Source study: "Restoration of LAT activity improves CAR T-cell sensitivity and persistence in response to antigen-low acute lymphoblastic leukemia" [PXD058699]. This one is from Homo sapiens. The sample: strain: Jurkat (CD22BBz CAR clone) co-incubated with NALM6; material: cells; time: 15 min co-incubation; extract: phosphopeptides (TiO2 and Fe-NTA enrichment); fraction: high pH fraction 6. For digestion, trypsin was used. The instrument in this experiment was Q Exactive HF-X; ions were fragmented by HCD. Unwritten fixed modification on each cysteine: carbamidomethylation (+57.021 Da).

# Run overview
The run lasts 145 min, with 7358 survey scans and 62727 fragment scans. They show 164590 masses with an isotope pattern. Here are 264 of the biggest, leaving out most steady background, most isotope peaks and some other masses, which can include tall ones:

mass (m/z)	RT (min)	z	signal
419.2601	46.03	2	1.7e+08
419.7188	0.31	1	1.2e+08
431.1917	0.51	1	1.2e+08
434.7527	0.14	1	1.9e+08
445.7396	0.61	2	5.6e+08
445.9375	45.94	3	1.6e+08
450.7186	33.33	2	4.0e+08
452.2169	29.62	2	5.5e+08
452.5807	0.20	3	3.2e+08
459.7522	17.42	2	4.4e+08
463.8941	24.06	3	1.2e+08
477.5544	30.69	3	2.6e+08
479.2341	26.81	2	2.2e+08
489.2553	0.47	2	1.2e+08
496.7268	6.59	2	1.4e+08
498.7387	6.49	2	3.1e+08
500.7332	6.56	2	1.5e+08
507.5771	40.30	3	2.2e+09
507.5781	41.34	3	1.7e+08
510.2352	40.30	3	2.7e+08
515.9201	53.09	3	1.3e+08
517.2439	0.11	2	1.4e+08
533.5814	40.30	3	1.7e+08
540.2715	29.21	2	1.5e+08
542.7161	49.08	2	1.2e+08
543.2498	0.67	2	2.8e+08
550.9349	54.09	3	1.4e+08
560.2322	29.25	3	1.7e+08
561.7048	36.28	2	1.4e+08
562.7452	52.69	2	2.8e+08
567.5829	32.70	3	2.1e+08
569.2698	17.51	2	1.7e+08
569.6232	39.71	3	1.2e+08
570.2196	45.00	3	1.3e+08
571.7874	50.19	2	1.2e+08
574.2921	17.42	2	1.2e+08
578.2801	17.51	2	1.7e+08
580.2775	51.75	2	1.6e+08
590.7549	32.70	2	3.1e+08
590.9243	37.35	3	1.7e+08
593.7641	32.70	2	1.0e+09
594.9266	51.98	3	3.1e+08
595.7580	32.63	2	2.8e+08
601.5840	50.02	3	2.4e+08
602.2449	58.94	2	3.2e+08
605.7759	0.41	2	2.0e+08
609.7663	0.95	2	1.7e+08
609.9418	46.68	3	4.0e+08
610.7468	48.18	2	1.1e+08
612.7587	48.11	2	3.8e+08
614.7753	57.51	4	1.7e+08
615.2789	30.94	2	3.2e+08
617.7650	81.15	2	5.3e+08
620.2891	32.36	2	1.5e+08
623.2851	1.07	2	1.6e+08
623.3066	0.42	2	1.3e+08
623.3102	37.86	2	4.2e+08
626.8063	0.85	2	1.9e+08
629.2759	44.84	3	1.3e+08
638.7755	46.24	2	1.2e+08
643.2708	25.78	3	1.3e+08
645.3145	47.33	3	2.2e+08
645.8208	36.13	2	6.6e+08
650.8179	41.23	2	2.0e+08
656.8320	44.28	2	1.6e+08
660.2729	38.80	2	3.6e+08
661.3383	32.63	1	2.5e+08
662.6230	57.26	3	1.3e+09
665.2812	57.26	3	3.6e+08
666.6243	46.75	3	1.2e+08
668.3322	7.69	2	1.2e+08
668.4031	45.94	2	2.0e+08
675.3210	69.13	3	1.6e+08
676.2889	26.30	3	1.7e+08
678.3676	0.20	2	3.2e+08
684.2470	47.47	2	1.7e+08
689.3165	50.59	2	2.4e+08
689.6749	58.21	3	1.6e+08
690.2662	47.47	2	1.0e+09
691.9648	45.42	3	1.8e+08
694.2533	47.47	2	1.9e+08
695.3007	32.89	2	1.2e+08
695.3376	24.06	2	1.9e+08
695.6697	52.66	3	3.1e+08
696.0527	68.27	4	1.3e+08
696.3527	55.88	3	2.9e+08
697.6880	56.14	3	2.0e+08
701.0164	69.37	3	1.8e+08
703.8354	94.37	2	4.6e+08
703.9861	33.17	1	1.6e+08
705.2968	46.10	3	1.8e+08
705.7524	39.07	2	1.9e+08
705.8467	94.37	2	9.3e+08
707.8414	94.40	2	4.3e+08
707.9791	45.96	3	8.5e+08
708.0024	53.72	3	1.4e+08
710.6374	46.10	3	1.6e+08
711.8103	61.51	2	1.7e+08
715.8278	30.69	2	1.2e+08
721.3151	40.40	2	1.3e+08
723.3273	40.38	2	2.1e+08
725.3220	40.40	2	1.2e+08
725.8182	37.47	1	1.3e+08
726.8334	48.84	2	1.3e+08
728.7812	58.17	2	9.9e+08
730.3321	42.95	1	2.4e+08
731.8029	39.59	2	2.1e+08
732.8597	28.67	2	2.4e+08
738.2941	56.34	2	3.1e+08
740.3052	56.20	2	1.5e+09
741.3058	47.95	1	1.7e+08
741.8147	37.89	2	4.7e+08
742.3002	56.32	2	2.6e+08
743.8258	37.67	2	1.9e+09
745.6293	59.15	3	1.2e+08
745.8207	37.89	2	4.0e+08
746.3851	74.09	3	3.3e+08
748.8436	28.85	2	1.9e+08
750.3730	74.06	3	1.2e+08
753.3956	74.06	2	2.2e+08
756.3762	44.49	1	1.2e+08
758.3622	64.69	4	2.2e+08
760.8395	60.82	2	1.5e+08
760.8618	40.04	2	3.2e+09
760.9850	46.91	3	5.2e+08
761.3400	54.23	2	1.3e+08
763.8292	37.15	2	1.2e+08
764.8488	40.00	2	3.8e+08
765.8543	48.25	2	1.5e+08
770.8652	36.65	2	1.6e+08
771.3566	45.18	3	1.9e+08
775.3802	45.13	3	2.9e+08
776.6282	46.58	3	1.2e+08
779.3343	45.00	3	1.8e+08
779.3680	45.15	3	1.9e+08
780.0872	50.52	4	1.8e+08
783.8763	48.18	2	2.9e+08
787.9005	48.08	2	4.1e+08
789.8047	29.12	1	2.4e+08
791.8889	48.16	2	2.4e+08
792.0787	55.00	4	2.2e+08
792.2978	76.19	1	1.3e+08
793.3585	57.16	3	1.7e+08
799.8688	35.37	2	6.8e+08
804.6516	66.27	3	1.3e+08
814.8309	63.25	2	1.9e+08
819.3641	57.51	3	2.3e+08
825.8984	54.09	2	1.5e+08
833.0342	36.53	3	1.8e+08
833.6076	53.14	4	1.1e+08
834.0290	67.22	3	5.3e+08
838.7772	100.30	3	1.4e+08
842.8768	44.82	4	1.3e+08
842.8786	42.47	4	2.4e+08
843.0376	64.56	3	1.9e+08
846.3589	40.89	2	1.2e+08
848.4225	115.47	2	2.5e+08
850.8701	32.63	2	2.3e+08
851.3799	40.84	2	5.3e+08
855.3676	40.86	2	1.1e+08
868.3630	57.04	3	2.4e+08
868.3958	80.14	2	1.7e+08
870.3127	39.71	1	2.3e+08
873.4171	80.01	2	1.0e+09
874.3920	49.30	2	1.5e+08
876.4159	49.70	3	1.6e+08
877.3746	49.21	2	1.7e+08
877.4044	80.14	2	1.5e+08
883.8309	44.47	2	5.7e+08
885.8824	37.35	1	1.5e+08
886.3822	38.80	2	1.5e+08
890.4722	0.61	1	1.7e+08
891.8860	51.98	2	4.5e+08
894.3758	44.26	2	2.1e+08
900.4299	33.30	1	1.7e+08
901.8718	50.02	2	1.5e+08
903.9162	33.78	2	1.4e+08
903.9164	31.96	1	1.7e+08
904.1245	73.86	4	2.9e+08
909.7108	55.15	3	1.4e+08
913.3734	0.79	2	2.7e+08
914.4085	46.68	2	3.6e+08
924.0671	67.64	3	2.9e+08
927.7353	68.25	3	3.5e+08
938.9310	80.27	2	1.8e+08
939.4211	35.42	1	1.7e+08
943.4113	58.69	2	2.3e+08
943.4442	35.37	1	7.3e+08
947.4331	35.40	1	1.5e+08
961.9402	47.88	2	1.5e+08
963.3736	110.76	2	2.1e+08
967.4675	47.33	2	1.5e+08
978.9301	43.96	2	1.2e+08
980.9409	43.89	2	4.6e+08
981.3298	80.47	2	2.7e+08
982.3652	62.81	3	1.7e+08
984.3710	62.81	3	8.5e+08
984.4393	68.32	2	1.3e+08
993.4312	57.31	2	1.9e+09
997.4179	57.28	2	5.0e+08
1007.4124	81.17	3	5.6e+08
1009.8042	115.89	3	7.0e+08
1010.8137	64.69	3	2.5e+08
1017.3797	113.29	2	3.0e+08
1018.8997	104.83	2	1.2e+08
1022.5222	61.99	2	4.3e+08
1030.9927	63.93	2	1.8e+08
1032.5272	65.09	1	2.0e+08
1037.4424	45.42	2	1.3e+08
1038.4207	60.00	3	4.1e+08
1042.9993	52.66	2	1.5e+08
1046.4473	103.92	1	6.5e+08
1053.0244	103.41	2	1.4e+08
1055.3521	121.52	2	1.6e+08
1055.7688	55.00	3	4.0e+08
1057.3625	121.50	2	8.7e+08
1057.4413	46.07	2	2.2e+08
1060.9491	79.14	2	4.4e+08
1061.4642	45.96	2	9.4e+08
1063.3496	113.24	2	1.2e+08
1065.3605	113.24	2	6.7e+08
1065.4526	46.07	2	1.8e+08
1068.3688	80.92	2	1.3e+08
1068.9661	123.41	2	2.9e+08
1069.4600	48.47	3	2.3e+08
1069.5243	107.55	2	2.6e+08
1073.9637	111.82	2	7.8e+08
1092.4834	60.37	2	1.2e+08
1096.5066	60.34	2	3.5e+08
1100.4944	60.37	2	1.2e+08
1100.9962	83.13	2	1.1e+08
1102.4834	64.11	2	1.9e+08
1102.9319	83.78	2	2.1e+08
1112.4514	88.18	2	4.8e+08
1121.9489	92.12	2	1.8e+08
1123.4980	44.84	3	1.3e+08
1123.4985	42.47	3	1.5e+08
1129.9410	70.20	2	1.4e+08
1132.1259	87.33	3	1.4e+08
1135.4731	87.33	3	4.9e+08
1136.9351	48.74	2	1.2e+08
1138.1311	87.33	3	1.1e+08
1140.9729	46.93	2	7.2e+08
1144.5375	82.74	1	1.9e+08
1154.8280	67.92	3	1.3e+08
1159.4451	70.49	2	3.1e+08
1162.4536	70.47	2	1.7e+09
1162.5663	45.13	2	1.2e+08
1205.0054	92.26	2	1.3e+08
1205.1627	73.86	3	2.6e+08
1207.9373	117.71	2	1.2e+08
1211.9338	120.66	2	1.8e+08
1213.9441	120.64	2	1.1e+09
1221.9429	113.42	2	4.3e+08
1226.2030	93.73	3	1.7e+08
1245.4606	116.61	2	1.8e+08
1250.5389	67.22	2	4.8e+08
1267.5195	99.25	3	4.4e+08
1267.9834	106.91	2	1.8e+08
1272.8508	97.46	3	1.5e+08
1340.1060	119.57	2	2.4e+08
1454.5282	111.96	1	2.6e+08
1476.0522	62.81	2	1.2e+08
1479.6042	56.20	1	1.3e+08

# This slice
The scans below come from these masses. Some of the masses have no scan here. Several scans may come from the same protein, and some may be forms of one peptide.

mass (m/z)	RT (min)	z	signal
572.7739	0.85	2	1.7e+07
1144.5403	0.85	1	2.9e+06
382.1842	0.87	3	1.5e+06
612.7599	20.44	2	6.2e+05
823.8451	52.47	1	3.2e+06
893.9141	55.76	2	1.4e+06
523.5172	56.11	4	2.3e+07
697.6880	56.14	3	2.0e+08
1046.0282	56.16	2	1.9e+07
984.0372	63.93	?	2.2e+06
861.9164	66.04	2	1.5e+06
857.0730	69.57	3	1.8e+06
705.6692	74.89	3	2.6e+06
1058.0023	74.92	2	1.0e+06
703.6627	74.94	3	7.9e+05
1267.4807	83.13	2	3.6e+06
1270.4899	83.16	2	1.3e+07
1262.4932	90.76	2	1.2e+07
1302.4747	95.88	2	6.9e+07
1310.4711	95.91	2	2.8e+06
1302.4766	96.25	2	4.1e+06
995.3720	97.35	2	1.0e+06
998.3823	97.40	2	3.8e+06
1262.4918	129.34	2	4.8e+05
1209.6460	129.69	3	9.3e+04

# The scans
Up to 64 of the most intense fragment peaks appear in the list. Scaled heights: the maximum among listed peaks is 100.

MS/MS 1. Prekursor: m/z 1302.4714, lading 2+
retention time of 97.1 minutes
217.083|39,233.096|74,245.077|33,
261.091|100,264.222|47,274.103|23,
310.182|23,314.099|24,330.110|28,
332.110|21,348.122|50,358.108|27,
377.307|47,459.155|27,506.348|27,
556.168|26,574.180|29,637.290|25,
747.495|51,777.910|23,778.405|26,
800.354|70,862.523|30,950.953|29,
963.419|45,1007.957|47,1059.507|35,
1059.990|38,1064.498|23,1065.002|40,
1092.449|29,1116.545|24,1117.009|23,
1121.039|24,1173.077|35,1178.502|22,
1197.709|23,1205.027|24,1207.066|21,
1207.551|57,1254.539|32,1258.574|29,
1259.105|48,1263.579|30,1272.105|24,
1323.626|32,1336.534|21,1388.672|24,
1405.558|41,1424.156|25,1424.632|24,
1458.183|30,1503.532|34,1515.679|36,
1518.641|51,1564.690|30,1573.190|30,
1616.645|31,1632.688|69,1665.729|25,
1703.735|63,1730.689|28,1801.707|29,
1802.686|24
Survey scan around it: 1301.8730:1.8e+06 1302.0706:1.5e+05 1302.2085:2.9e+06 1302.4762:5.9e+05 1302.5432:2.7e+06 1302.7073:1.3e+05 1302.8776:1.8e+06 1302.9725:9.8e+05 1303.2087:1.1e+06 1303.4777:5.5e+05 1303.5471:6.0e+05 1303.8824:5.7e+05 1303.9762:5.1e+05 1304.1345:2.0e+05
Ions assigned: y2 at 310.182; b2 at 261.091; y5-H3PO4 at 637.290; y6-H3PO4 at 800.354; y7-H3PO4 at 963.419; y8-H3PO4 at 1092.449; y10-H3PO4 at 1336.534; y11-H3PO4 at 1503.532; y14-H3PO4 at 1801.707; b3-H2O at 358.108; b5-H2O at 574.180; a2 at 233.096; a3 at 348.122; internal DES-H2O at 314.099; internal DES at 332.110
Peptide: EMDESLANLS[+79.9663]EDEYYS[+79.9663]EEER[+6.0201]
Confidence: 90%
Protein: Lysine-specific histone demethylase 1A (KDM1A, O60341)

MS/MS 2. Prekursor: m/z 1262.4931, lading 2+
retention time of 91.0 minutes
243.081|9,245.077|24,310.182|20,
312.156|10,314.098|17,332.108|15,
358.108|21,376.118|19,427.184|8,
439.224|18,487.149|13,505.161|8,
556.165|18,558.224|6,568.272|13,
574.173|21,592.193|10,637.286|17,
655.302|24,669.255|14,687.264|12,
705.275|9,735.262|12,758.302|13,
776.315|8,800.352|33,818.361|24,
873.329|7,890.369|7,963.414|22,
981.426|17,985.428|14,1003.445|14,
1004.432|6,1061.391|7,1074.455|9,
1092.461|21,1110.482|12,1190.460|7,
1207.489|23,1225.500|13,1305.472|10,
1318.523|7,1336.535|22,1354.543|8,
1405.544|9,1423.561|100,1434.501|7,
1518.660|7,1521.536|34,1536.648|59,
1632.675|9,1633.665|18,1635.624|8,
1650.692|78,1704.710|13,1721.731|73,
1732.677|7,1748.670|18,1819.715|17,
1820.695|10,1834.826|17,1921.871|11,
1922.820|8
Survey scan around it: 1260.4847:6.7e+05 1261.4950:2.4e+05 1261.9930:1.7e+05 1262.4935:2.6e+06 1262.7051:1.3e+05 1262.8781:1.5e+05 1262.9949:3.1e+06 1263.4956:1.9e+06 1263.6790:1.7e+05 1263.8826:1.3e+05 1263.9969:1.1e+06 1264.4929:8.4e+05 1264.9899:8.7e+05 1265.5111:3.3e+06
Ions assigned: y2 at 310.182; y3 at 439.224; y4 at 568.272; y5 at 735.262; y7 at 1061.391; y9 at 1305.472; y10 at 1434.501; y11 at 1521.536; y13 at 1748.670; y14 at 1819.715; b3 at 376.118; b4 at 505.161; b5 at 592.193; b6 at 705.275; b7 at 776.315; b8 at 890.369; b9 at 1003.445; y5-H3PO4 at 637.286; y6-H3PO4 at 800.352; y7-H3PO4 at 963.414; y8-H3PO4 at 1092.461; y9-H3PO4 at 1207.489; y10-H3PO4 at 1336.535; y11-H3PO4 at 1423.561; y12-H3PO4 at 1536.648; y13-H3PO4 at 1650.692; y14-H3PO4 at 1721.731; y15-H3PO4 at 1834.826; b2-H2O at 243.081; b3-H2O at 358.108; b4-H2O at 487.149; b5-H2O at 574.173; b6-H2O at 687.264; b7-H2O at 758.302; b8-NH3 at 873.329; b9-H2O at 985.428; internal DE at 245.077; internal DES-H2O at 314.098; internal DES at 332.108
Peptide: EMDESLANLSEDEYYS[+79.9663]EEER[+6.0201]
Confidence: 98%
Protein: Lysine-specific histone demethylase 1A (KDM1A, O60341)

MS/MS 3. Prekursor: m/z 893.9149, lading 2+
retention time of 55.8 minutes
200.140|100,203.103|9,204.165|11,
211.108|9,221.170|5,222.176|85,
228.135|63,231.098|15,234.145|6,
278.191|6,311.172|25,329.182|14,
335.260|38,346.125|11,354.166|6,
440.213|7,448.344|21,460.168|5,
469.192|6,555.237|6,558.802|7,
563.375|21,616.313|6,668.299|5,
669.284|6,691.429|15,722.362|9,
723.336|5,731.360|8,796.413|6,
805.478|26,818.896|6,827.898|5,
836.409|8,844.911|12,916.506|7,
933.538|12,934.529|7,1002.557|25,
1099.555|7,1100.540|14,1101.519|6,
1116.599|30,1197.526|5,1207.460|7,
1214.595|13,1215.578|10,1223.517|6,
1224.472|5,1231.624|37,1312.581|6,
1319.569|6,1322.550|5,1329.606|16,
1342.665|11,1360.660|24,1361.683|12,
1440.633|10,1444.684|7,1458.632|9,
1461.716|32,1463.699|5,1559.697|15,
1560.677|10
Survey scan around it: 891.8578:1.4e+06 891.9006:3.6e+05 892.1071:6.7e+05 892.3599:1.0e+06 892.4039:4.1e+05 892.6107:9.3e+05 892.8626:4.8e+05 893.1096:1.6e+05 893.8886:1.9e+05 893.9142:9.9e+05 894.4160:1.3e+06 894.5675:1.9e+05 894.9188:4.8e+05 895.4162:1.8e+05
Ions assigned: y2 at 222.176; y3 at 335.260; y4 at 448.344; y5 at 563.375; y6 at 691.429; y7 at 805.478; y8 at 933.538; y9 at 1100.540; y10 at 1214.595; y11 at 1329.606; y12 at 1458.632; y13 at 1559.697; b2 at 228.135; b3 at 329.182; b10 at 1224.472; y2-H2O at 204.165; y8-NH3 at 916.506; y9-H3PO4 at 1002.557; y10-H3PO4 at 1116.599; y10-NH3 at 1197.526; y10-H3PO4++ at 558.802; y11-H3PO4 at 1231.624; y11-NH3 at 1312.581; y11-H3PO4++ at 616.313; y12-H3PO4 at 1360.660; y12-H2O at 1440.633; y13-H3PO4 at 1461.716; y13-H3PO4++ at 731.360; y14-H2O++ at 827.898; b2-NH3 at 211.108; b3-H2O at 311.172; b4-H2O at 440.213; b5-H2O at 555.237; b6-H2O at 669.284; a2 at 200.140; precursor-H3PO4++ at 844.911; internal TE-CO at 203.103; internal TE at 231.098; internal TED at 346.125; internal TEDN at 460.168
Peptide: NLTEDNS[+79.9663]QNQDLIAK[+4.0251]
Confidence: 99%
Protein: Ataxin-10 (ATXN10, Q9UBB4)

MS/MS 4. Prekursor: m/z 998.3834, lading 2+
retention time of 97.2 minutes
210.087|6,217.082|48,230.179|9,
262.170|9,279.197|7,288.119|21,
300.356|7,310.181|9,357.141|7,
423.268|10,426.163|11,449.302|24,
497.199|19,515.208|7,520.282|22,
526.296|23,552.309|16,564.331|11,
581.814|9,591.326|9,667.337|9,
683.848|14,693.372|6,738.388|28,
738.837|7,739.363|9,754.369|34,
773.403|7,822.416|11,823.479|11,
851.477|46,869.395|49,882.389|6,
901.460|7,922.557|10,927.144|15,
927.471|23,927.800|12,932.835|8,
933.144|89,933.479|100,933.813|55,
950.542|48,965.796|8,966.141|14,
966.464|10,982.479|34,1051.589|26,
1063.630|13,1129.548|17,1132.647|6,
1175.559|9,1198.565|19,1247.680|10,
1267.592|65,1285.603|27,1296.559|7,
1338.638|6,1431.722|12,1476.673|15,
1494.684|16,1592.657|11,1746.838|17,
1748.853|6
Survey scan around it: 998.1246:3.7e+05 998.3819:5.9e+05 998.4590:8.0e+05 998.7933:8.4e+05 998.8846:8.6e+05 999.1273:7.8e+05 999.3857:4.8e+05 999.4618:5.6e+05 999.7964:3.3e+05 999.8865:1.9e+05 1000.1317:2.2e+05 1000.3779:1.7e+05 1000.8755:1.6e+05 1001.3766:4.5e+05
Ions assigned: y2 at 310.181; y3 at 423.268; y4 at 552.309; y5 at 667.337; y6 at 754.369; y7 at 869.395; y8 at 982.479; y9 at 1129.548; b2 at 217.082; b3 at 288.119; y10-H3PO4 at 1198.565; y11-H3PO4 at 1285.603; b4-H3PO4 at 357.141; b6-H3PO4 at 515.208
Peptide: TDAS[+79.9663]SASS[+79.9663]FLDSDELER[+6.0201]
Confidence: 50%
Other contenders: TDASS[+79.9663]ASS[+79.9663]FLDSDELER[+6.0201] [45%]
Too few site-determining ions to place the modification firmly.
Protein: RNA-binding protein 39 (RBM39, Q14498)

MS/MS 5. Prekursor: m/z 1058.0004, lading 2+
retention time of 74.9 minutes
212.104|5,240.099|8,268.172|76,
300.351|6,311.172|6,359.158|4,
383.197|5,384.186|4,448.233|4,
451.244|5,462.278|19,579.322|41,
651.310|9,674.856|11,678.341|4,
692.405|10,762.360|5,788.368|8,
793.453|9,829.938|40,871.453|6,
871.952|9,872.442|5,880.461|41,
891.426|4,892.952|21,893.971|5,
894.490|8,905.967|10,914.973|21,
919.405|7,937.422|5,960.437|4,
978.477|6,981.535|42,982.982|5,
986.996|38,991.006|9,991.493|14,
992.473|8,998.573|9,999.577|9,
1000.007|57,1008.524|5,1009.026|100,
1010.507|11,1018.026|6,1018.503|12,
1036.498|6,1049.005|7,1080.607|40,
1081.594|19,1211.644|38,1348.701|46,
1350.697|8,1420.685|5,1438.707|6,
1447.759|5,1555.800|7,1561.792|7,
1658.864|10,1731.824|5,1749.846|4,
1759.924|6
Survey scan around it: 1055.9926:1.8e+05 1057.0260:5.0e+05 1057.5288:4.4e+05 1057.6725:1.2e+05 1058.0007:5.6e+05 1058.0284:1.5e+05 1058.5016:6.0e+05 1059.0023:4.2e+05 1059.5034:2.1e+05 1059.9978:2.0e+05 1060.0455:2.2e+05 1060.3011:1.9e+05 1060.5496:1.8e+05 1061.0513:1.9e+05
Ions assigned: y2 at 268.172; y3 at 383.197; y5 at 579.322; y6 at 692.405; y7 at 793.453; y8 at 894.490; y9 at 981.535; y10 at 1080.607; y11 at 1211.644; y12 at 1348.701; y12++ at 674.856; y13 at 1447.759; y15 at 1658.864; y15++ at 829.938; y16 at 1759.924; y16++ at 880.461; y16-H2O++ at 871.453; y16-NH3++ at 871.952; y17-H3PO4++ at 914.973; b4-H3PO4 at 359.158; b9-H3PO4 at 937.422; b10-H3PO4 at 1036.498; b14-H3PO4 at 1438.707; b17-H3PO4 at 1749.846; precursor-H2O++ at 1049.005; internal PN at 212.104; internal PNV at 311.172; internal PNVH at 448.233; internal PNVHMV at 678.341
Peptide: STS[+79.9663]TPNVHMVSTTLPVDSR[+6.0201]
Confidence: 60%
Other contenders: STST[+79.9663]PNVHMVSTTLPVDSR[+6.0201] [25%]; S[+79.9663]TSTPNVHMVSTTLPVDSR[+6.0201] [15%]
Too few site-determining ions to place the modification firmly.
Protein: RAF proto-oncogene serine/threonine-protein kinase (RAF1, P04049)

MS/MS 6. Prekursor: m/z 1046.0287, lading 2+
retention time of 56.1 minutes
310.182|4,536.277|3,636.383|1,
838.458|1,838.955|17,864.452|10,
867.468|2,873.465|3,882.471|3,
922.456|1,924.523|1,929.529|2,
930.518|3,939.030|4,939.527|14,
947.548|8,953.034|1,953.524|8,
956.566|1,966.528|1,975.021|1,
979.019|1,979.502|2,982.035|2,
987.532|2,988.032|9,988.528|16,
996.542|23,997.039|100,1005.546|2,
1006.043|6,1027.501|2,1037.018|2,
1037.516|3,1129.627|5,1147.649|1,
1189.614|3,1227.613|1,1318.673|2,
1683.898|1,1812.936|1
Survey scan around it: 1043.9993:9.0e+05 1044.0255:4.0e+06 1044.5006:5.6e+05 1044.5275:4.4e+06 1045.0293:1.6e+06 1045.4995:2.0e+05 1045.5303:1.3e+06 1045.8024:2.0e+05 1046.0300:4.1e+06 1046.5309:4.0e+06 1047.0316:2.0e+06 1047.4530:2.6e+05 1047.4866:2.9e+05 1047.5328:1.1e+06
Ions assigned: y2 at 310.182; y4 at 536.277; y7 at 864.452; y10 at 1189.614; y11 at 1318.673; y14++ at 838.955; y15++ at 922.456; b10 at 1227.613; y15-H3PO4++ at 873.465; y16-H3PO4++ at 939.527; y16-H2O++ at 979.502; b10-H3PO4 at 1129.627; b15-H3PO4 at 1683.898; b16-H3PO4 at 1812.936; precursor-H3PO4++ at 997.039; precursor-H2O++ at 1037.018; precursor-NH3++ at 1037.516
Peptide: DK[+4.0251]S[+79.9663]PVR[+6.0201]EPIDNLTPEER[+6.0201]
Confidence: 99%
Protein: RNA-binding protein 39 (RBM39, Q14498)

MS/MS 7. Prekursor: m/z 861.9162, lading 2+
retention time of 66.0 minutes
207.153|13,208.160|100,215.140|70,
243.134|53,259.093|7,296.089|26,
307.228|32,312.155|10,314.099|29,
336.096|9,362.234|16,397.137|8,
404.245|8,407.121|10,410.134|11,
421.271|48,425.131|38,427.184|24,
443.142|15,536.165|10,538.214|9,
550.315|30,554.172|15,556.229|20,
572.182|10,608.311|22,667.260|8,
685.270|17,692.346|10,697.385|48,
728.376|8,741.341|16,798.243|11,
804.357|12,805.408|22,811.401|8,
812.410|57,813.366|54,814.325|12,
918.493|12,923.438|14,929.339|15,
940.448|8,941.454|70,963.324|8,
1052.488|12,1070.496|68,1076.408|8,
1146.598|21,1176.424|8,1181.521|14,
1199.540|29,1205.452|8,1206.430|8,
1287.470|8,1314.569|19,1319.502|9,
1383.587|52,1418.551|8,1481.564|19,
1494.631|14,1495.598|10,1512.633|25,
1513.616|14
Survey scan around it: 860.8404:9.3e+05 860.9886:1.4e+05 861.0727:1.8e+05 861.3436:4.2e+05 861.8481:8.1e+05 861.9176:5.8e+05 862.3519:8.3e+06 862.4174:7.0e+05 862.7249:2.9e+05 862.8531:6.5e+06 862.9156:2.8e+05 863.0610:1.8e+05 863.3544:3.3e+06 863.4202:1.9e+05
Ions assigned: y3 at 362.234; y8 at 805.408; y9 at 918.493; y11 at 1146.598; y14++ at 741.341; y12-H3PO4++ at 608.311; y14-H3PO4++ at 692.346
Peptide: GIAPAS[+79.9663]PMLGNASNPNK[+4.0251]
Confidence: 65%
Other contenders: another sequence or form [35%]
Protein: MAP/microtubule affinity-regulating kinase 3 (MARK3, P27448), if the peptide is right

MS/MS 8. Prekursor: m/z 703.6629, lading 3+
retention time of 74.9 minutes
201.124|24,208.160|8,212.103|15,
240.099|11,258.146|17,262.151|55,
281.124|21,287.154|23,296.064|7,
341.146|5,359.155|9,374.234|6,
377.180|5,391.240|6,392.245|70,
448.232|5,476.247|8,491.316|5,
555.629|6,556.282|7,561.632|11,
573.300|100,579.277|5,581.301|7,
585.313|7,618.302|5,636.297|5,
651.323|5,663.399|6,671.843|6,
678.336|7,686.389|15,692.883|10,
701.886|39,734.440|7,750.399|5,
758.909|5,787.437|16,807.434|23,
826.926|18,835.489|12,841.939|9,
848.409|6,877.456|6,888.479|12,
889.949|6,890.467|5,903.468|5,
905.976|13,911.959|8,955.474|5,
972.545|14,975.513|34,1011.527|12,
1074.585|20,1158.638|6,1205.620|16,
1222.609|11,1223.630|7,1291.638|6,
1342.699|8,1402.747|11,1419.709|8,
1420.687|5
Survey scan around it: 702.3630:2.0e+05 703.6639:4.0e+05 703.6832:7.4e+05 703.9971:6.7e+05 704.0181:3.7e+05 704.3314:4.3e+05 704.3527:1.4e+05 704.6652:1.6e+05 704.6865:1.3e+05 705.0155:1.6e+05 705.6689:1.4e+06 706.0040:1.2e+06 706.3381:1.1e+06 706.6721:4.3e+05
Ions assigned: y2 at 262.151; y3 at 377.180; y4 at 476.247; y5 at 573.300; y5++ at 287.154; y6 at 686.389; y7 at 787.437; y8 at 888.479; y9 at 975.513; y10 at 1074.585; y11 at 1205.620; y12++ at 671.843; y15++ at 826.926; y16++ at 877.456; y17-H3PO4++ at 911.959; b4-H3PO4 at 359.155; internal PN at 212.103; internal PNVH at 448.232; internal PNVHMV at 678.336
Peptide: STS[+79.9663]TPNVHMVSTTLPVDSR
Confidence: 55%
Other contenders: STST[+79.9663]PNVHMVSTTLPVDSR [25%]; S[+79.9663]TSTPNVHMVSTTLPVDSR [10%]; ST[+79.9663]STPNVHMVSTTLPVDSR [5%]
Too few site-determining ions to place the modification firmly.
Protein: RAF proto-oncogene serine/threonine-protein kinase (RAF1, P04049)

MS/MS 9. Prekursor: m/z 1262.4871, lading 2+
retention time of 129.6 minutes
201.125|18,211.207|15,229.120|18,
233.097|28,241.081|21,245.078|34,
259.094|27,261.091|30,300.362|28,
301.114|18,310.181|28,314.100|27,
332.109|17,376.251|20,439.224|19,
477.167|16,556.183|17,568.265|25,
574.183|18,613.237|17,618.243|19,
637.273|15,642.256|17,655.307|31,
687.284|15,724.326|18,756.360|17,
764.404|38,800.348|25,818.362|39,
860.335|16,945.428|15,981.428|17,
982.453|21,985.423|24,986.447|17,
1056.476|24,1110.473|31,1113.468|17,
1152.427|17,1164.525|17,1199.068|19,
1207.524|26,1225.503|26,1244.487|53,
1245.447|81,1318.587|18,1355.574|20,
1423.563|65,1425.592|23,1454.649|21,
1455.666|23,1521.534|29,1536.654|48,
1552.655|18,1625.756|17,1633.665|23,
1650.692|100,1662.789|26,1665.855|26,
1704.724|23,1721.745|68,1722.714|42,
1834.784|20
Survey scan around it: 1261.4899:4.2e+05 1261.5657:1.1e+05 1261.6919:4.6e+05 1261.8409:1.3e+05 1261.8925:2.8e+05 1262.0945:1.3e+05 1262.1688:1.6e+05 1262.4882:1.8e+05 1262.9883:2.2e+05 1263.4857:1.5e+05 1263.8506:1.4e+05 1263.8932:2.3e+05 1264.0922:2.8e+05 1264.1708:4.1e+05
The same precursor as scan 2, but 39 min later. A modification may sit on another residue here, which would move the fragments between the two sites. Shared peaks include scan 2's y2, y3, y4 and y11.
Ions assigned: y2 at 310.181; y3 at 439.224; y4 at 568.265; y5 at 655.307; y6 at 818.362; y7 at 981.428; y8 at 1110.473; y9 at 1225.503; y11 at 1521.534; b2 at 261.091; y6-H2O at 800.348; y11-H3PO4 at 1423.563; y12-H3PO4 at 1536.654; y13-H3PO4 at 1650.692; y14-H3PO4 at 1721.745; y15-H3PO4 at 1834.784; b5-H2O at 574.183; b9-H2O at 985.423; b10-H2O at 1152.427; a2 at 233.097; internal SL at 201.125; internal EE-H2O at 241.081; internal DE at 245.078; internal EE at 259.094; internal DES-H2O at 314.100; internal DES at 332.109
Peptide: EMDESLANLS[+79.9663]EDEYYSEEER[+6.0201]
Confidence: 99%
Protein: Lysine-specific histone demethylase 1A (KDM1A, O60341)

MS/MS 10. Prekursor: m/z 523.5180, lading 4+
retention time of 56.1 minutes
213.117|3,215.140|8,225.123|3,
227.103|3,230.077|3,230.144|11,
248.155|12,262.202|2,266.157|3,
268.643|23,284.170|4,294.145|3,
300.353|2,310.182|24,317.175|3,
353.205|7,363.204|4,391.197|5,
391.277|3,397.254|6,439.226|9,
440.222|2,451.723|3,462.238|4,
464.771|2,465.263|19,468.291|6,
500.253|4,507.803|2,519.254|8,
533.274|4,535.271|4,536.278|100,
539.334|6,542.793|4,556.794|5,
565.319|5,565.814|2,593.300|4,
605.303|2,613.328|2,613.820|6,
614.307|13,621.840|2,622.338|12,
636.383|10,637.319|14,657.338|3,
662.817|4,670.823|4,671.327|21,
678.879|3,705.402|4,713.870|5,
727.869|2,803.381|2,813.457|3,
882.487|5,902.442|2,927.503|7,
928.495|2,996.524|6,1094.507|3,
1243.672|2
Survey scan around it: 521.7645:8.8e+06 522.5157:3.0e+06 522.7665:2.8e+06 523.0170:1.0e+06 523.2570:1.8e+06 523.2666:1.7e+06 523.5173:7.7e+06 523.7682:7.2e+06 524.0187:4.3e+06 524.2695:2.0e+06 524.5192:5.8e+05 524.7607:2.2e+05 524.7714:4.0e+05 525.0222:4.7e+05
Ions assigned: y2 at 310.182; y3 at 439.226; y4 at 536.278; y4++ at 268.643; b2 at 248.155; b7 at 902.442; b7++ at 451.723; b8++ at 500.253; b9++ at 556.794; b10++ at 614.307; b11++ at 671.327; b12++ at 727.869; b2-H2O at 230.144; b3-H3PO4 at 317.175; b9-H3PO4++ at 507.803; b10-H3PO4++ at 565.319; b10-H2O++ at 605.303; b11-H3PO4 at 1243.672; b11-H3PO4++ at 622.338; b11-NH3++ at 662.817; b12-H3PO4++ at 678.879; internal LT at 215.140; internal EP at 227.103; internal DN at 230.077
Peptide: DK[+4.0251]S[+79.9663]PVR[+6.0201]EPIDNLTPEER[+6.0201]
Confidence: 99%
Protein: RNA-binding protein 39 (RBM39, Q14498)

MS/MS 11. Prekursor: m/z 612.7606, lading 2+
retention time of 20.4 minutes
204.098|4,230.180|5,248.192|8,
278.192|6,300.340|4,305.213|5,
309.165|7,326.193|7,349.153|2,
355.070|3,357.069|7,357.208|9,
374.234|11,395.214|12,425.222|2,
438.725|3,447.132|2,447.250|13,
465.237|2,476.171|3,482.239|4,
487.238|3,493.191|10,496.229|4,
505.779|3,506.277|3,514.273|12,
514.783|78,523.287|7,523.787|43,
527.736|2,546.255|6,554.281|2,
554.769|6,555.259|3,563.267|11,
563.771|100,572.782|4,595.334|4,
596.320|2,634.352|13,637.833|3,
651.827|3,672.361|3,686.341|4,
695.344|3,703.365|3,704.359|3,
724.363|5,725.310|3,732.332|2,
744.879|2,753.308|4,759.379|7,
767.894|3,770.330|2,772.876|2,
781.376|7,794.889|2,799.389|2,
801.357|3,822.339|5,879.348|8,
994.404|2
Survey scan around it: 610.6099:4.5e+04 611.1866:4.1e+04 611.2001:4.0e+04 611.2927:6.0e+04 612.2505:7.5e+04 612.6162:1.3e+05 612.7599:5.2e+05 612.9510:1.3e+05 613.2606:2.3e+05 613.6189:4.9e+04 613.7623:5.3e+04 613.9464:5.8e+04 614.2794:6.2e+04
Ions assigned: y2 at 248.192; y3 at 305.213; y6 at 732.332; b2 at 326.193; b3 at 493.191; b5 at 753.308; y2-H2O at 230.180; y4-H3PO4 at 374.234; y6-H3PO4 at 634.352; y7-H3PO4 at 801.357; y8-H3PO4++ at 482.239; b2-NH3 at 309.165; b3-H3PO4 at 395.214; b7-H3PO4 at 879.348; a5 at 725.310; precursor-H3PO4++ at 563.771
Peptide: YR[+6.0201]S[+79.9663]PYS[+79.9663]GPK[+4.0251]
Confidence: 99%
Protein: RNA-binding protein 39 (RBM39, Q14498)

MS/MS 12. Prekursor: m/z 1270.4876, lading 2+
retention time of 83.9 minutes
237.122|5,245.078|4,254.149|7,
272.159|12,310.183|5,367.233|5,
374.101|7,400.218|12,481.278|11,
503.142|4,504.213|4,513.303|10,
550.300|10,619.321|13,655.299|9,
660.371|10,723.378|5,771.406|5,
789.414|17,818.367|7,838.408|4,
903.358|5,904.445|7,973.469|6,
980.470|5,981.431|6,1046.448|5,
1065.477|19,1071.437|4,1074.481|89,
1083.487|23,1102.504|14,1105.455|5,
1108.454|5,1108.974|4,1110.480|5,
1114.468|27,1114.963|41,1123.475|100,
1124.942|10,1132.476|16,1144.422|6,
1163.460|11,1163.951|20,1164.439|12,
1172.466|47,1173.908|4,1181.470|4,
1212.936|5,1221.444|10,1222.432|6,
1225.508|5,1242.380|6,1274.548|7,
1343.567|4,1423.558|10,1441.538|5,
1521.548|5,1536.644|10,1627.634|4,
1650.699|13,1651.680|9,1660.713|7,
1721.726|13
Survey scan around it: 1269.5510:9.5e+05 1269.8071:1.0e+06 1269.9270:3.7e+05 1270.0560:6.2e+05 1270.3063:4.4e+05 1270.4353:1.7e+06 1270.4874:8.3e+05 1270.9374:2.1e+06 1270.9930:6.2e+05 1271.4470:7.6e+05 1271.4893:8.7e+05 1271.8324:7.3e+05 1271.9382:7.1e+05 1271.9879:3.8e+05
Against scan 9, the neutral mass is about 16.00 Da heavier. The peaks in common include scan 9's y2, y5, y6, y7, y8, y9 and y11.
Ions assigned: y2 at 310.183; y5 at 655.299; y6 at 818.367; y7 at 981.431; y8 at 1110.480; y9 at 1225.508; y11 at 1521.548; y11-H3PO4 at 1423.558; y12-H3PO4 at 1536.644; y13-H3PO4 at 1650.699; y14-H3PO4 at 1721.726; b3-H2O at 374.101; b4-H2O at 503.142
Peptide: EM[+15.9949]DESLANLS[+79.9663]EDEYYSEEER[+6.0201]
Confidence: 90%
Protein: Lysine-specific histone demethylase 1A (KDM1A, O60341)

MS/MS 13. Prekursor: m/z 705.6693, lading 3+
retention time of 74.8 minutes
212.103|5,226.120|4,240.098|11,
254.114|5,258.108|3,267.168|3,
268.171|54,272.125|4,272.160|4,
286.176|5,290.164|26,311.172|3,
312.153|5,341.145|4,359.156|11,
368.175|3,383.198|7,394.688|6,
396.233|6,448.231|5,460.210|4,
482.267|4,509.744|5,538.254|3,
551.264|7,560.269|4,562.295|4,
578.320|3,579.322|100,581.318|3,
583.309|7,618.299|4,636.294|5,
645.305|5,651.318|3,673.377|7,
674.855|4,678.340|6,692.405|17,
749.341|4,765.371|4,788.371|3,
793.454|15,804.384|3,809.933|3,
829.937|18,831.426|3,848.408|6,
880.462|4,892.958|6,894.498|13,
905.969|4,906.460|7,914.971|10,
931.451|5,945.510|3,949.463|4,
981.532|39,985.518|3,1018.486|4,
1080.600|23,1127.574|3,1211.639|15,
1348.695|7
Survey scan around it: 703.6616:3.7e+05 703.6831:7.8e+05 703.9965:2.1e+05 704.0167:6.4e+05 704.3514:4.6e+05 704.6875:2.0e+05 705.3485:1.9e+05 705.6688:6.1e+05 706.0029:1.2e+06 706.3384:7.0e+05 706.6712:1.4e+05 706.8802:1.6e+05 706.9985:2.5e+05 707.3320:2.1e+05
Ions assigned: y2 at 268.171; y3 at 383.198; y4 at 482.267; y5 at 579.322; y5++ at 290.164; y6 at 692.405; y7 at 793.454; y8 at 894.498; y9 at 981.532; y10 at 1080.600; y11 at 1211.639; y12 at 1348.695; y12++ at 674.855; y15++ at 829.937; y16++ at 880.462; y5-NH3 at 562.295; y17-H3PO4++ at 914.971; b3-H3PO4 at 258.108; b4-H3PO4 at 359.156; internal PN at 212.103; internal PNV at 311.172; internal PVD at 312.153; internal VHM at 368.175; internal PNVH at 448.231; internal PNVHMV at 678.340
Peptide: STS[+79.9663]TPNVHMVSTTLPVDSR[+6.0201]
Confidence: 80%
Other contenders: STST[+79.9663]PNVHMVSTTLPVDSR[+6.0201] [5%]; S[+79.9663]TSTPNVHMVSTTLPVDSR[+6.0201] [5%]
Too few site-determining ions to place the modification firmly.
Protein: RAF proto-oncogene serine/threonine-protein kinase (RAF1, P04049)

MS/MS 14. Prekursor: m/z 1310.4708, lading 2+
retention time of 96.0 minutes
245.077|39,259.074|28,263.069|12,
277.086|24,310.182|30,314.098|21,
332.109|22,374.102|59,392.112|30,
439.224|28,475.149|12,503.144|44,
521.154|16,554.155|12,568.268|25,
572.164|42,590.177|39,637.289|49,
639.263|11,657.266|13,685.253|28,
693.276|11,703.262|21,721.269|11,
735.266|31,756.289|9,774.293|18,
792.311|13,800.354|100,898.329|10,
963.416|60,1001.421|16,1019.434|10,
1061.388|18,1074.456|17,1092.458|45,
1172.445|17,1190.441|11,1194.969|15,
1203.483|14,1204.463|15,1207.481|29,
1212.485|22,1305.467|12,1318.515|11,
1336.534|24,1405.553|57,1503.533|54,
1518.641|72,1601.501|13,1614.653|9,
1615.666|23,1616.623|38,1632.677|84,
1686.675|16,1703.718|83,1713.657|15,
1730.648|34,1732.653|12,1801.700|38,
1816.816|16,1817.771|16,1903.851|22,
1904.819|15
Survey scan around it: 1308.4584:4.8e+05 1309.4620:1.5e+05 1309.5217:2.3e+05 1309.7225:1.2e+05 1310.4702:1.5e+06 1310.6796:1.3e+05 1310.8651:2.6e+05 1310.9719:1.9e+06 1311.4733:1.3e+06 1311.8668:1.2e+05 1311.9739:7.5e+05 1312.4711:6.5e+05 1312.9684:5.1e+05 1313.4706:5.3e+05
Relative to scan 12, the neutral mass is about 79.97 Da heavier. Shared peaks include that scan's y2. Moved by the same mass: that scan's y5 to 735.266, y6 to 898.329, y7 to 1061.388, y8 to 1190.441, y9 to 1305.467.
Ions assigned: y2 at 310.182; y3 at 439.224; y4 at 568.268; y5 at 735.266; y6 at 898.329; y7 at 1061.388; y8 at 1190.441; y9 at 1305.467; y11 at 1601.501; b2 at 277.086; b3 at 392.112; b4 at 521.154; b6 at 721.269; b7 at 792.311; b9 at 1019.434; y5-H3PO4 at 637.289; y6-H3PO4 at 800.354; y7-H3PO4 at 963.416; y8-H3PO4 at 1092.458; y9-H3PO4 at 1207.481; y10-H3PO4 at 1336.534; y11-H3PO4 at 1503.533; y12-H3PO4 at 1616.623; y13-H3PO4 at 1730.648; y14-H3PO4 at 1801.700; b2-H2O at 259.074; b3-H2O at 374.102; b4-H2O at 503.144; b5-H2O at 590.177; b6-H2O at 703.262; b7-H2O at 774.293; b9-H2O at 1001.421; a6 at 693.276; internal DE at 245.077; internal M[+15.9949]D at 263.069; internal DES-H2O at 314.098; internal DES at 332.109
Peptide: EM[+15.9949]DESLANLS[+79.9663]EDEYYS[+79.9663]EEER[+6.0201]
Confidence: 99%
Protein: Lysine-specific histone demethylase 1A (KDM1A, O60341)

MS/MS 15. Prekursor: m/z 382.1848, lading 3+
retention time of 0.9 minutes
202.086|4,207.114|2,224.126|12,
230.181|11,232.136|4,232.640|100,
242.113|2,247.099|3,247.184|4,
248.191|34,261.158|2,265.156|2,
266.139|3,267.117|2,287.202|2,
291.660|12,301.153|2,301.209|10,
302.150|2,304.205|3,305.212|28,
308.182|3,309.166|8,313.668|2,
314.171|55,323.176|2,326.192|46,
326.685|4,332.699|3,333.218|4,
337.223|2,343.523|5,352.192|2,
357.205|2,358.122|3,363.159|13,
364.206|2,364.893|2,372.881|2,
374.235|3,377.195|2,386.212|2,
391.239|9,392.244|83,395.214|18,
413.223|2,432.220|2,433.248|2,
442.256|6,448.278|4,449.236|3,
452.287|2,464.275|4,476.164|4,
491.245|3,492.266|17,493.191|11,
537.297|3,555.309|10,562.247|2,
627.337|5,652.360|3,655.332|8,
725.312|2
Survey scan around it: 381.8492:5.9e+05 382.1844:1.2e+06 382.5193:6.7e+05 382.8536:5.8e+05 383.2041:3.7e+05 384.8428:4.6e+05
Relative to scan 11, this peptide measures about 79.97 Da lighter. Shared peaks include that scan's b2, b3, y2 and y3. Moved by the same mass: scan 11's y6 to 652.360.
Ions assigned: y2 at 248.191; y3 at 305.212; y4 at 392.244; y5 at 555.309; y6 at 652.360; y6++ at 326.685; y8++ at 491.245; b2 at 326.192; b3 at 493.191; b3++ at 247.099; y2-H2O at 230.181; y3-H2O at 287.202; y4-H2O at 374.235; y5-H2O at 537.297; y8-H3PO4++ at 442.256; b2-H2O at 308.182; b2-NH3 at 309.166; b3-H3PO4 at 395.214; b3-NH3 at 476.164; b4-H3PO4 at 492.266; b5-H3PO4 at 655.332; internal SGP at 242.113
Peptide: YR[+6.0201]S[+79.9663]PYSGPK[+4.0251]
Confidence: 90%
Protein: RNA-binding protein 39 (RBM39, Q14498)

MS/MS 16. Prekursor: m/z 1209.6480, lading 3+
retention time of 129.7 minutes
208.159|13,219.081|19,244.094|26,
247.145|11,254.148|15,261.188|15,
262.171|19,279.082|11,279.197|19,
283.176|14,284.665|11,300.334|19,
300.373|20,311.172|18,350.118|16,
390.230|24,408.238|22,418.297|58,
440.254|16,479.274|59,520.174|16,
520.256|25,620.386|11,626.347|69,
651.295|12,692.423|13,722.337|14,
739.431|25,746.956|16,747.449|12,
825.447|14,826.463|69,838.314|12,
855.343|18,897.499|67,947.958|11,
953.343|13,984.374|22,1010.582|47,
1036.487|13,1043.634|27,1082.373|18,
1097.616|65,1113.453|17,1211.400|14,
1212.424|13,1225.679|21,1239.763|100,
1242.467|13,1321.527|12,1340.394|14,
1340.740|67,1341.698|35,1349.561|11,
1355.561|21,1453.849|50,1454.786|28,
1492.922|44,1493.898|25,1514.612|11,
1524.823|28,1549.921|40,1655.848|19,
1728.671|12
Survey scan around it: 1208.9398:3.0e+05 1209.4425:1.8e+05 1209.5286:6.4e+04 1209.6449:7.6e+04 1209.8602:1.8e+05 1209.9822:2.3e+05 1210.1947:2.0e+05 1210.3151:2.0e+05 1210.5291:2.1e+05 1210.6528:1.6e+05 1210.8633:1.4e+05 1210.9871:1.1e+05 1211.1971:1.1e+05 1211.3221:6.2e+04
Ions assigned: y2 at 208.159; y4 at 418.297; y10 at 1043.634; y12 at 1239.763; y12++ at 620.386; y15 at 1492.922; y15++ at 746.956; y16 at 1549.921; b9 at 838.314; b14-NH3 at 1349.561; internal PGV at 254.148; internal GPGV at 311.172; internal PQLTSV at 626.347
Peptide: ATS[+79.9663]GPAAMASQVLTQSAQLALGPGVPVPQLTSVPLGK[+4.0251]
Confidence: 30%
Other contenders: ATSGPAAMAS[+79.9663]QVLTQSAQLALGPGVPVPQLTSVPLGK[+4.0251] [10%]; AT[+79.9663]SGPAAMASQVLTQSAQLALGPGVPVPQLTSVPLGK[+4.0251] [10%]; another sequence or form [50%]
Too few site-determining ions to place the modification firmly.
Protein: Glucocorticoid modulatory element-binding protein 2 (GMEB2, Q9UKD1), if the peptide is right

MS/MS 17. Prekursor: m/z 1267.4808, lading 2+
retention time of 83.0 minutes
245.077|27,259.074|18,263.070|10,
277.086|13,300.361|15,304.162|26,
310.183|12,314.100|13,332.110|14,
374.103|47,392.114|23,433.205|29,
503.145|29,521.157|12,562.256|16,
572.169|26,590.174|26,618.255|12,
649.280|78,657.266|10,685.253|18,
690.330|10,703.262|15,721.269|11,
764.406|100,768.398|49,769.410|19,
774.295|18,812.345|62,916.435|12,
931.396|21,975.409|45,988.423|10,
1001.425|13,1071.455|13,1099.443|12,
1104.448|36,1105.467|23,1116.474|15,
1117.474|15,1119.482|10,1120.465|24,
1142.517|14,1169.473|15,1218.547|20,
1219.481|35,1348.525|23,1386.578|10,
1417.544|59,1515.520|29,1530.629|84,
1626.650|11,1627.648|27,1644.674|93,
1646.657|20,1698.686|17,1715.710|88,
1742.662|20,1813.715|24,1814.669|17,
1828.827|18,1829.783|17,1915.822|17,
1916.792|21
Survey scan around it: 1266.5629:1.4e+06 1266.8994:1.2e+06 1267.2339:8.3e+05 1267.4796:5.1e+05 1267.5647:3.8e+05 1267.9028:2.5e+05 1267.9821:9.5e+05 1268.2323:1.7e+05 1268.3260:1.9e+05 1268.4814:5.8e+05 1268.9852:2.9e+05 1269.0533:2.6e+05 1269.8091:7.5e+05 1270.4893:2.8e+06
Against scan 12, this peptide measures about 6.01 Da lighter. Shifted by that mass: that scan's y2 to 304.162, y5 to 649.280, y6 to 812.345, y7 to 975.409, y8 to 1104.448.
Ions assigned: y2 at 304.162; y3 at 433.205; y4 at 562.256; y5 at 649.280; y6 at 812.345; y7 at 975.409; y8 at 1104.448; y9 at 1219.481; y10 at 1348.525; y11 at 1515.520; y13 at 1742.662; b2 at 277.086; b3 at 392.114; b4 at 521.157; b6 at 721.269; y11-H3PO4 at 1417.544; y12-H3PO4 at 1530.629; y13-H3PO4 at 1644.674; y14-H3PO4 at 1715.710; y16-H3PO4 at 1915.822; b2-H2O at 259.074; b3-H2O at 374.103; b4-H2O at 503.145; b5-H2O at 590.174; b6-H2O at 703.262; b7-H2O at 774.295; b9-H2O at 1001.425; internal DE at 245.077; internal M[+15.9949]D at 263.070; internal DES-H2O at 314.100; internal DES at 332.110
Peptide: EM[+15.9949]DESLANLS[+79.9663]EDEYYSEEER
Confidence: 99%
Protein: Lysine-specific histone demethylase 1A (KDM1A, O60341)

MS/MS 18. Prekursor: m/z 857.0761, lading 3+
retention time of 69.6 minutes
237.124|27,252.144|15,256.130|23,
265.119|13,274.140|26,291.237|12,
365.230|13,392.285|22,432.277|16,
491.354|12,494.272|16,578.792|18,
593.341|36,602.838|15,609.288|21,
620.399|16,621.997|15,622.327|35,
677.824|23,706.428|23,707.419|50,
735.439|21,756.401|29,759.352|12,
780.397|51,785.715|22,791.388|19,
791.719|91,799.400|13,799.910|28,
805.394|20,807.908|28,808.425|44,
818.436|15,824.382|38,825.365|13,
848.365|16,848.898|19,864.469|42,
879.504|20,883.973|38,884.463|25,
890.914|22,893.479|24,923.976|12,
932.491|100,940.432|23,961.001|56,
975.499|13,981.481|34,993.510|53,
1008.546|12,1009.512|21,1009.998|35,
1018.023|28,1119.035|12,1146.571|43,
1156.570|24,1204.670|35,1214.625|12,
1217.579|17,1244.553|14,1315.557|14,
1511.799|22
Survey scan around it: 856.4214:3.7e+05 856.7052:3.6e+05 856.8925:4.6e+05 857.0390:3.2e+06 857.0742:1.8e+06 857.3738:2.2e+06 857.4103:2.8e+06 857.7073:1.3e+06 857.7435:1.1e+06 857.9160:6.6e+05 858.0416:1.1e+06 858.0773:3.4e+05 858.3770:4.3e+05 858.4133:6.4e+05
Ions assigned: y6 at 707.419; y8 at 879.504; y9 at 1008.546; y14++ at 805.394; y15++ at 848.898; y18++ at 981.481; y19++ at 1009.998; b3 at 274.140; y5-NH3 at 593.341; y11-H3PO4 at 1214.625; y14-H3PO4 at 1511.799; y14-H3PO4++ at 756.401; y15-H3PO4++ at 799.910; y17-H3PO4++ at 883.973; y18-H3PO4++ at 932.491; y19-H3PO4++ at 961.001; y20-H3PO4++ at 1018.023; b3-H2O at 256.130
Peptide: TATYNGPPASPSLS[+79.9663]HEATPLSQTR[+6.0201]
Confidence: 75%
Other contenders: TATYNGPPASPS[+79.9663]LSHEATPLSQTR[+6.0201] [15%]
Too few site-determining ions to place the modification firmly.
Protein: MAP/microtubule affinity-regulating kinase 3 (MARK3, P27448)

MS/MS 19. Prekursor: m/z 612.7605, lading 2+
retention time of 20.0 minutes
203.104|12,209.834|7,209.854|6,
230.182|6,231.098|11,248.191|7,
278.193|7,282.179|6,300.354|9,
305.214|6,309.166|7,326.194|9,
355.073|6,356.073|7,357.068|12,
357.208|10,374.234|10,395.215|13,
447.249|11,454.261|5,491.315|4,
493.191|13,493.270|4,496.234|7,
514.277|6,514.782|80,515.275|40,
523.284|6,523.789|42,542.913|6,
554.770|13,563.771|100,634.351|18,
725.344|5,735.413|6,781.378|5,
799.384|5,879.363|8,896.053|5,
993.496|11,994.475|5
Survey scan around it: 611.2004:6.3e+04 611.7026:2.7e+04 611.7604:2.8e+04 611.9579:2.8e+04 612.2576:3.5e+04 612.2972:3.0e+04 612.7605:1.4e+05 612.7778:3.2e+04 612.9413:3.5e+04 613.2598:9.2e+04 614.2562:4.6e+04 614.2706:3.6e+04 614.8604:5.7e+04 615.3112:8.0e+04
Same precursor as scan 11 and at about the same time. Shared peaks include scan 11's b2, b3, y2 and y3.
Ions assigned: y2 at 248.191; y3 at 305.214; b2 at 326.194; b3 at 493.191; y2-H2O at 230.182; y4-H3PO4 at 374.234; y6-H3PO4 at 634.351; b2-NH3 at 309.166; b3-H3PO4 at 395.215; b7-H3PO4 at 879.363; precursor-H3PO4++ at 563.771
Peptide: YR[+6.0201]S[+79.9663]PYS[+79.9663]GPK[+4.0251]
Confidence: 99%
Protein: RNA-binding protein 39 (RBM39, Q14498)

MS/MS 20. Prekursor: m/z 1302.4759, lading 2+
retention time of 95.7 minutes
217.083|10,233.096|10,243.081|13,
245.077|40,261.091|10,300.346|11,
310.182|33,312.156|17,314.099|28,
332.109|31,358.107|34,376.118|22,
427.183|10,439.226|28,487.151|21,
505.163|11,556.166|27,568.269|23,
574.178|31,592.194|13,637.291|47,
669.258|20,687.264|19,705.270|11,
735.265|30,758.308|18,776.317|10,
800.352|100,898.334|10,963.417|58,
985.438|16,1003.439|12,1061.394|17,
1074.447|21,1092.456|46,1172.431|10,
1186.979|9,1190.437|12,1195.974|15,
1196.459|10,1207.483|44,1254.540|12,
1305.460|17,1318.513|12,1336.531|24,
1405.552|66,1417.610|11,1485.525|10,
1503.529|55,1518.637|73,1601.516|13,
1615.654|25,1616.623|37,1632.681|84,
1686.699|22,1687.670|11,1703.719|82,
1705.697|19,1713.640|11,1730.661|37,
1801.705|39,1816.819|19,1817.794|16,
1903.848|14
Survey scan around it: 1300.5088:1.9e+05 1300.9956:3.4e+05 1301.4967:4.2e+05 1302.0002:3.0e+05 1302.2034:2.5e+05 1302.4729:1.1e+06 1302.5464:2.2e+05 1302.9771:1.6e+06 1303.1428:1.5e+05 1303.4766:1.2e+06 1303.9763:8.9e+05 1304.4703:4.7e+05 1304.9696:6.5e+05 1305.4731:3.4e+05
Compared with scan 2, the neutral mass is about 79.97 Da heavier. The peaks in common include that scan's b7, b9, y2, y3, y4, y5, y7 and y9. Moved by the same mass: that scan's y11 to 1601.516.
Ions assigned: y2 at 310.182; y3 at 439.226; y4 at 568.269; y5 at 735.265; y6 at 898.334; y7 at 1061.394; y8 at 1190.437; y9 at 1305.460; y11 at 1601.516; y18++ at 1172.431; b2 at 261.091; b3 at 376.118; b4 at 505.163; b5 at 592.194; b6 at 705.270; b7 at 776.317; b9 at 1003.439; y5-H3PO4 at 637.291; y6-H3PO4 at 800.352; y7-H3PO4 at 963.417; y8-H3PO4 at 1092.456; y9-H3PO4 at 1207.483; y10-H3PO4 at 1336.531; y11-H3PO4 at 1503.529; y12-H3PO4 at 1616.623; y13-H3PO4 at 1730.661; y14-H3PO4 at 1801.705; b2-H2O at 243.081; b3-H2O at 358.107; b4-H2O at 487.151; b5-H2O at 574.178; b6-H2O at 687.264; b7-H2O at 758.308; b9-H2O at 985.438; a2 at 233.096; internal ES at 217.083; internal DE at 245.077; internal DES-H2O at 314.099; internal DES at 332.109
Peptide: EMDESLANLS[+79.9663]EDEYYS[+79.9663]EEER[+6.0201]
Confidence: 99%
Protein: Lysine-specific histone demethylase 1A (KDM1A, O60341)

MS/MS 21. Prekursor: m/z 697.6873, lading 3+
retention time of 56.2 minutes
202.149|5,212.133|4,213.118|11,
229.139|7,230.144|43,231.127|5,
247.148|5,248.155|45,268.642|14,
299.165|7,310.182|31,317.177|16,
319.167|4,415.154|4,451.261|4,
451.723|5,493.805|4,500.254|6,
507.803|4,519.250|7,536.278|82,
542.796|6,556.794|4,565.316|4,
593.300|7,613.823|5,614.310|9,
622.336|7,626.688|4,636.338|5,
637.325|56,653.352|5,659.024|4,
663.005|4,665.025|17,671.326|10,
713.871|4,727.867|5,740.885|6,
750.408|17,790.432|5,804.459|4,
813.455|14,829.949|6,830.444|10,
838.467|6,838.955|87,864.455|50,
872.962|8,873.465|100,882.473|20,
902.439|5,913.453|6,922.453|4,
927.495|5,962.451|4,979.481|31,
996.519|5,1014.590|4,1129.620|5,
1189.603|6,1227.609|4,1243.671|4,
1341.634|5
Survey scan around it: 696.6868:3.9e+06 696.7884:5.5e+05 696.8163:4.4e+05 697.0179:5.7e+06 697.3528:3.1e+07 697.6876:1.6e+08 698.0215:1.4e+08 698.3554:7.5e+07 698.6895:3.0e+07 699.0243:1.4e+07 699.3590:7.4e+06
The same neutral mass as scan 6, at another charge and at about the same time. Recurring here: that scan's b10, y2, y4, y7, y14++ and y15++.
Ions assigned: y2 at 310.182; y4 at 536.278; y4++ at 268.642; y5 at 637.325; y5++ at 319.167; y6 at 750.408; y7 at 864.455; y8 at 979.481; y13++ at 790.432; y14++ at 838.955; y15++ at 922.453; b2 at 248.155; b3 at 415.154; b7 at 902.439; b7++ at 451.723; b8++ at 500.254; b9++ at 556.794; b10 at 1227.609; b10++ at 614.310; b11 at 1341.634; b11++ at 671.326; b12++ at 727.867; y4-NH3 at 519.250; y8-NH3 at 962.451; y14-H2O++ at 829.949; y14-NH3++ at 830.444; y15-H3PO4++ at 873.465; y15-H2O++ at 913.453; b2-H2O at 230.144; b2-NH3 at 231.127; b3-H3PO4 at 317.177; b7-H3PO4 at 804.459; b8-H3PO4++ at 451.261; b9-H3PO4 at 1014.590; b9-H3PO4++ at 507.803; b10-H3PO4 at 1129.620; b10-H3PO4++ at 565.316; b11-H3PO4 at 1243.671; b11-H3PO4++ at 622.336; precursor-H3PO4+++ at 665.025
Peptide: DK[+4.0251]S[+79.9663]PVR[+6.0201]EPIDNLTPEER[+6.0201]
Confidence: 99%
Protein: RNA-binding protein 39 (RBM39, Q14498)

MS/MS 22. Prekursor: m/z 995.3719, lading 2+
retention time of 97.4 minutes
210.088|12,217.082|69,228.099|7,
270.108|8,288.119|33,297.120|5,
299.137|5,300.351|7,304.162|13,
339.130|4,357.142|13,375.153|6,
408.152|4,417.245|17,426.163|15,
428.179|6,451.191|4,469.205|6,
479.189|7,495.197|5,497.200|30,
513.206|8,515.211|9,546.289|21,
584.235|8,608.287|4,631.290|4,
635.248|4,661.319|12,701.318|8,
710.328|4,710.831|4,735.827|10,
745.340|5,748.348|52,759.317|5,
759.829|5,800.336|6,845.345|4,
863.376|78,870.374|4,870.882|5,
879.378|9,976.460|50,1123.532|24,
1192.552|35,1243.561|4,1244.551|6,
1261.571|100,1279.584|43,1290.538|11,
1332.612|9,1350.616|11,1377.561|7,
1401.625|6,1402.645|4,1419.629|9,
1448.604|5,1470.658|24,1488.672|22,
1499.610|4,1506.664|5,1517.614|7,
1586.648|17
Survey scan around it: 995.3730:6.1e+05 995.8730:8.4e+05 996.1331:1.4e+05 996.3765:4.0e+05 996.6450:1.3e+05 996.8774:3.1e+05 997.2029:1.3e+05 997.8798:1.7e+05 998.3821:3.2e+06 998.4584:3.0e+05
Ions assigned: y2 at 304.162; y3 at 417.245; y4 at 546.289; y5 at 661.319; y6 at 748.348; y7 at 863.376; y8 at 976.460; y9 at 1123.532; y10 at 1290.538; y11 at 1377.561; y12 at 1448.604; b2 at 217.082; b3 at 288.119; b4 at 375.153; y10-H3PO4 at 1192.552; y11-H3PO4 at 1279.584; y12-H3PO4 at 1350.616; y13-H3PO4 at 1517.614; y13-H3PO4++ at 759.317; b3-H2O at 270.108; b4-H2O at 357.142; b6-H3PO4 at 515.211
Peptide: TDASS[+79.9663]ASS[+79.9663]FLDSDELER
Confidence: 95%
Protein: RNA-binding protein 39 (RBM39, Q14498)

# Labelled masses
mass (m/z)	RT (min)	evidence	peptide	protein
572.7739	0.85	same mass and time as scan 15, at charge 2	YR[+6.0201]S[+79.9663]PYSGPK[+4.0251]	RBM39
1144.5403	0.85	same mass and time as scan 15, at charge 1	YR[+6.0201]S[+79.9663]PYSGPK[+4.0251]	RBM39
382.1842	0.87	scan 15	YR[+6.0201]S[+79.9663]PYSGPK[+4.0251]	RBM39
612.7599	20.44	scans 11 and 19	YR[+6.0201]S[+79.9663]PYS[+79.9663]GPK[+4.0251]	RBM39
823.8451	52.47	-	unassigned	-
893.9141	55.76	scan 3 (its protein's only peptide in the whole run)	NLTEDNS[+79.9663]QNQDLIAK[+4.0251]	ATXN10 (rests on one peptide)
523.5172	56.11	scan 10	DK[+4.0251]S[+79.9663]PVR[+6.0201]EPIDNLTPEER[+6.0201]	RBM39
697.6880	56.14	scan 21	DK[+4.0251]S[+79.9663]PVR[+6.0201]EPIDNLTPEER[+6.0201]	RBM39
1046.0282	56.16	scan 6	DK[+4.0251]S[+79.9663]PVR[+6.0201]EPIDNLTPEER[+6.0201]	RBM39
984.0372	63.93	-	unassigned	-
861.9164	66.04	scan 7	GIAPAS[+79.9663]PMLGNASNPNK[+4.0251] (uncertain)	MARK3, if the peptide is right
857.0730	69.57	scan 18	TATYNGPPASPSLS[+79.9663]HEATPLSQTR[+6.0201] (site uncertain)	MARK3
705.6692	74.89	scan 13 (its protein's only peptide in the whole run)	STS[+79.9663]TPNVHMVSTTLPVDSR[+6.0201] (site uncertain)	RAF1 (rests on one peptide)
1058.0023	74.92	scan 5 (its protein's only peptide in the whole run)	STS[+79.9663]TPNVHMVSTTLPVDSR[+6.0201] (site uncertain)	RAF1 (rests on one peptide)
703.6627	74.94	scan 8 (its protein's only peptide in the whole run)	STS[+79.9663]TPNVHMVSTTLPVDSR (site uncertain)	RAF1 (rests on one peptide)
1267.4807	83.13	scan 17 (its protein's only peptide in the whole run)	EM[+15.9949]DESLANLS[+79.9663]EDEYYSEEER	KDM1A (rests on one peptide)
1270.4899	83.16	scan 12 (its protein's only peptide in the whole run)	EM[+15.9949]DESLANLS[+79.9663]EDEYYSEEER[+6.0201]	KDM1A (rests on one peptide)
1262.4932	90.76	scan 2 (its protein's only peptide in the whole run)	EMDESLANLSEDEYYS[+79.9663]EEER[+6.0201]	KDM1A (rests on one peptide)
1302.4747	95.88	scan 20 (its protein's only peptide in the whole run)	EMDESLANLS[+79.9663]EDEYYS[+79.9663]EEER[+6.0201]	KDM1A (rests on one peptide)
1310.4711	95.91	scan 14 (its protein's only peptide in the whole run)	EM[+15.9949]DESLANLS[+79.9663]EDEYYS[+79.9663]EEER[+6.0201]	KDM1A (rests on one peptide)
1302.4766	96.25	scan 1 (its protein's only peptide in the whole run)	EMDESLANLS[+79.9663]EDEYYS[+79.9663]EEER[+6.0201]	KDM1A (rests on one peptide)
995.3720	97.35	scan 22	TDASS[+79.9663]ASS[+79.9663]FLDSDELER	RBM39
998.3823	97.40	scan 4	TDAS[+79.9663]SASS[+79.9663]FLDSDELER[+6.0201] (site uncertain)	RBM39
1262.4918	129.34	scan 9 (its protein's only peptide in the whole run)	EMDESLANLS[+79.9663]EDEYYSEEER[+6.0201]	KDM1A (rests on one peptide)
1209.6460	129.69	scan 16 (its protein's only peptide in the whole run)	ATS[+79.9663]GPAAMASQVLTQSAQLALGPGVPVPQLTSVPLGK[+4.0251] (only a guess)	GMEB2, if the peptide is right (rests on one peptide)

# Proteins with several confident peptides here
- Scans 4, 6, 10, 11, 15, 19, 21 and 22: 3 peptides of RNA-binding protein 39 (RBM39, Q14498). These scans cover residues 95-103, 134-150 and 330-346 of its 530 residues.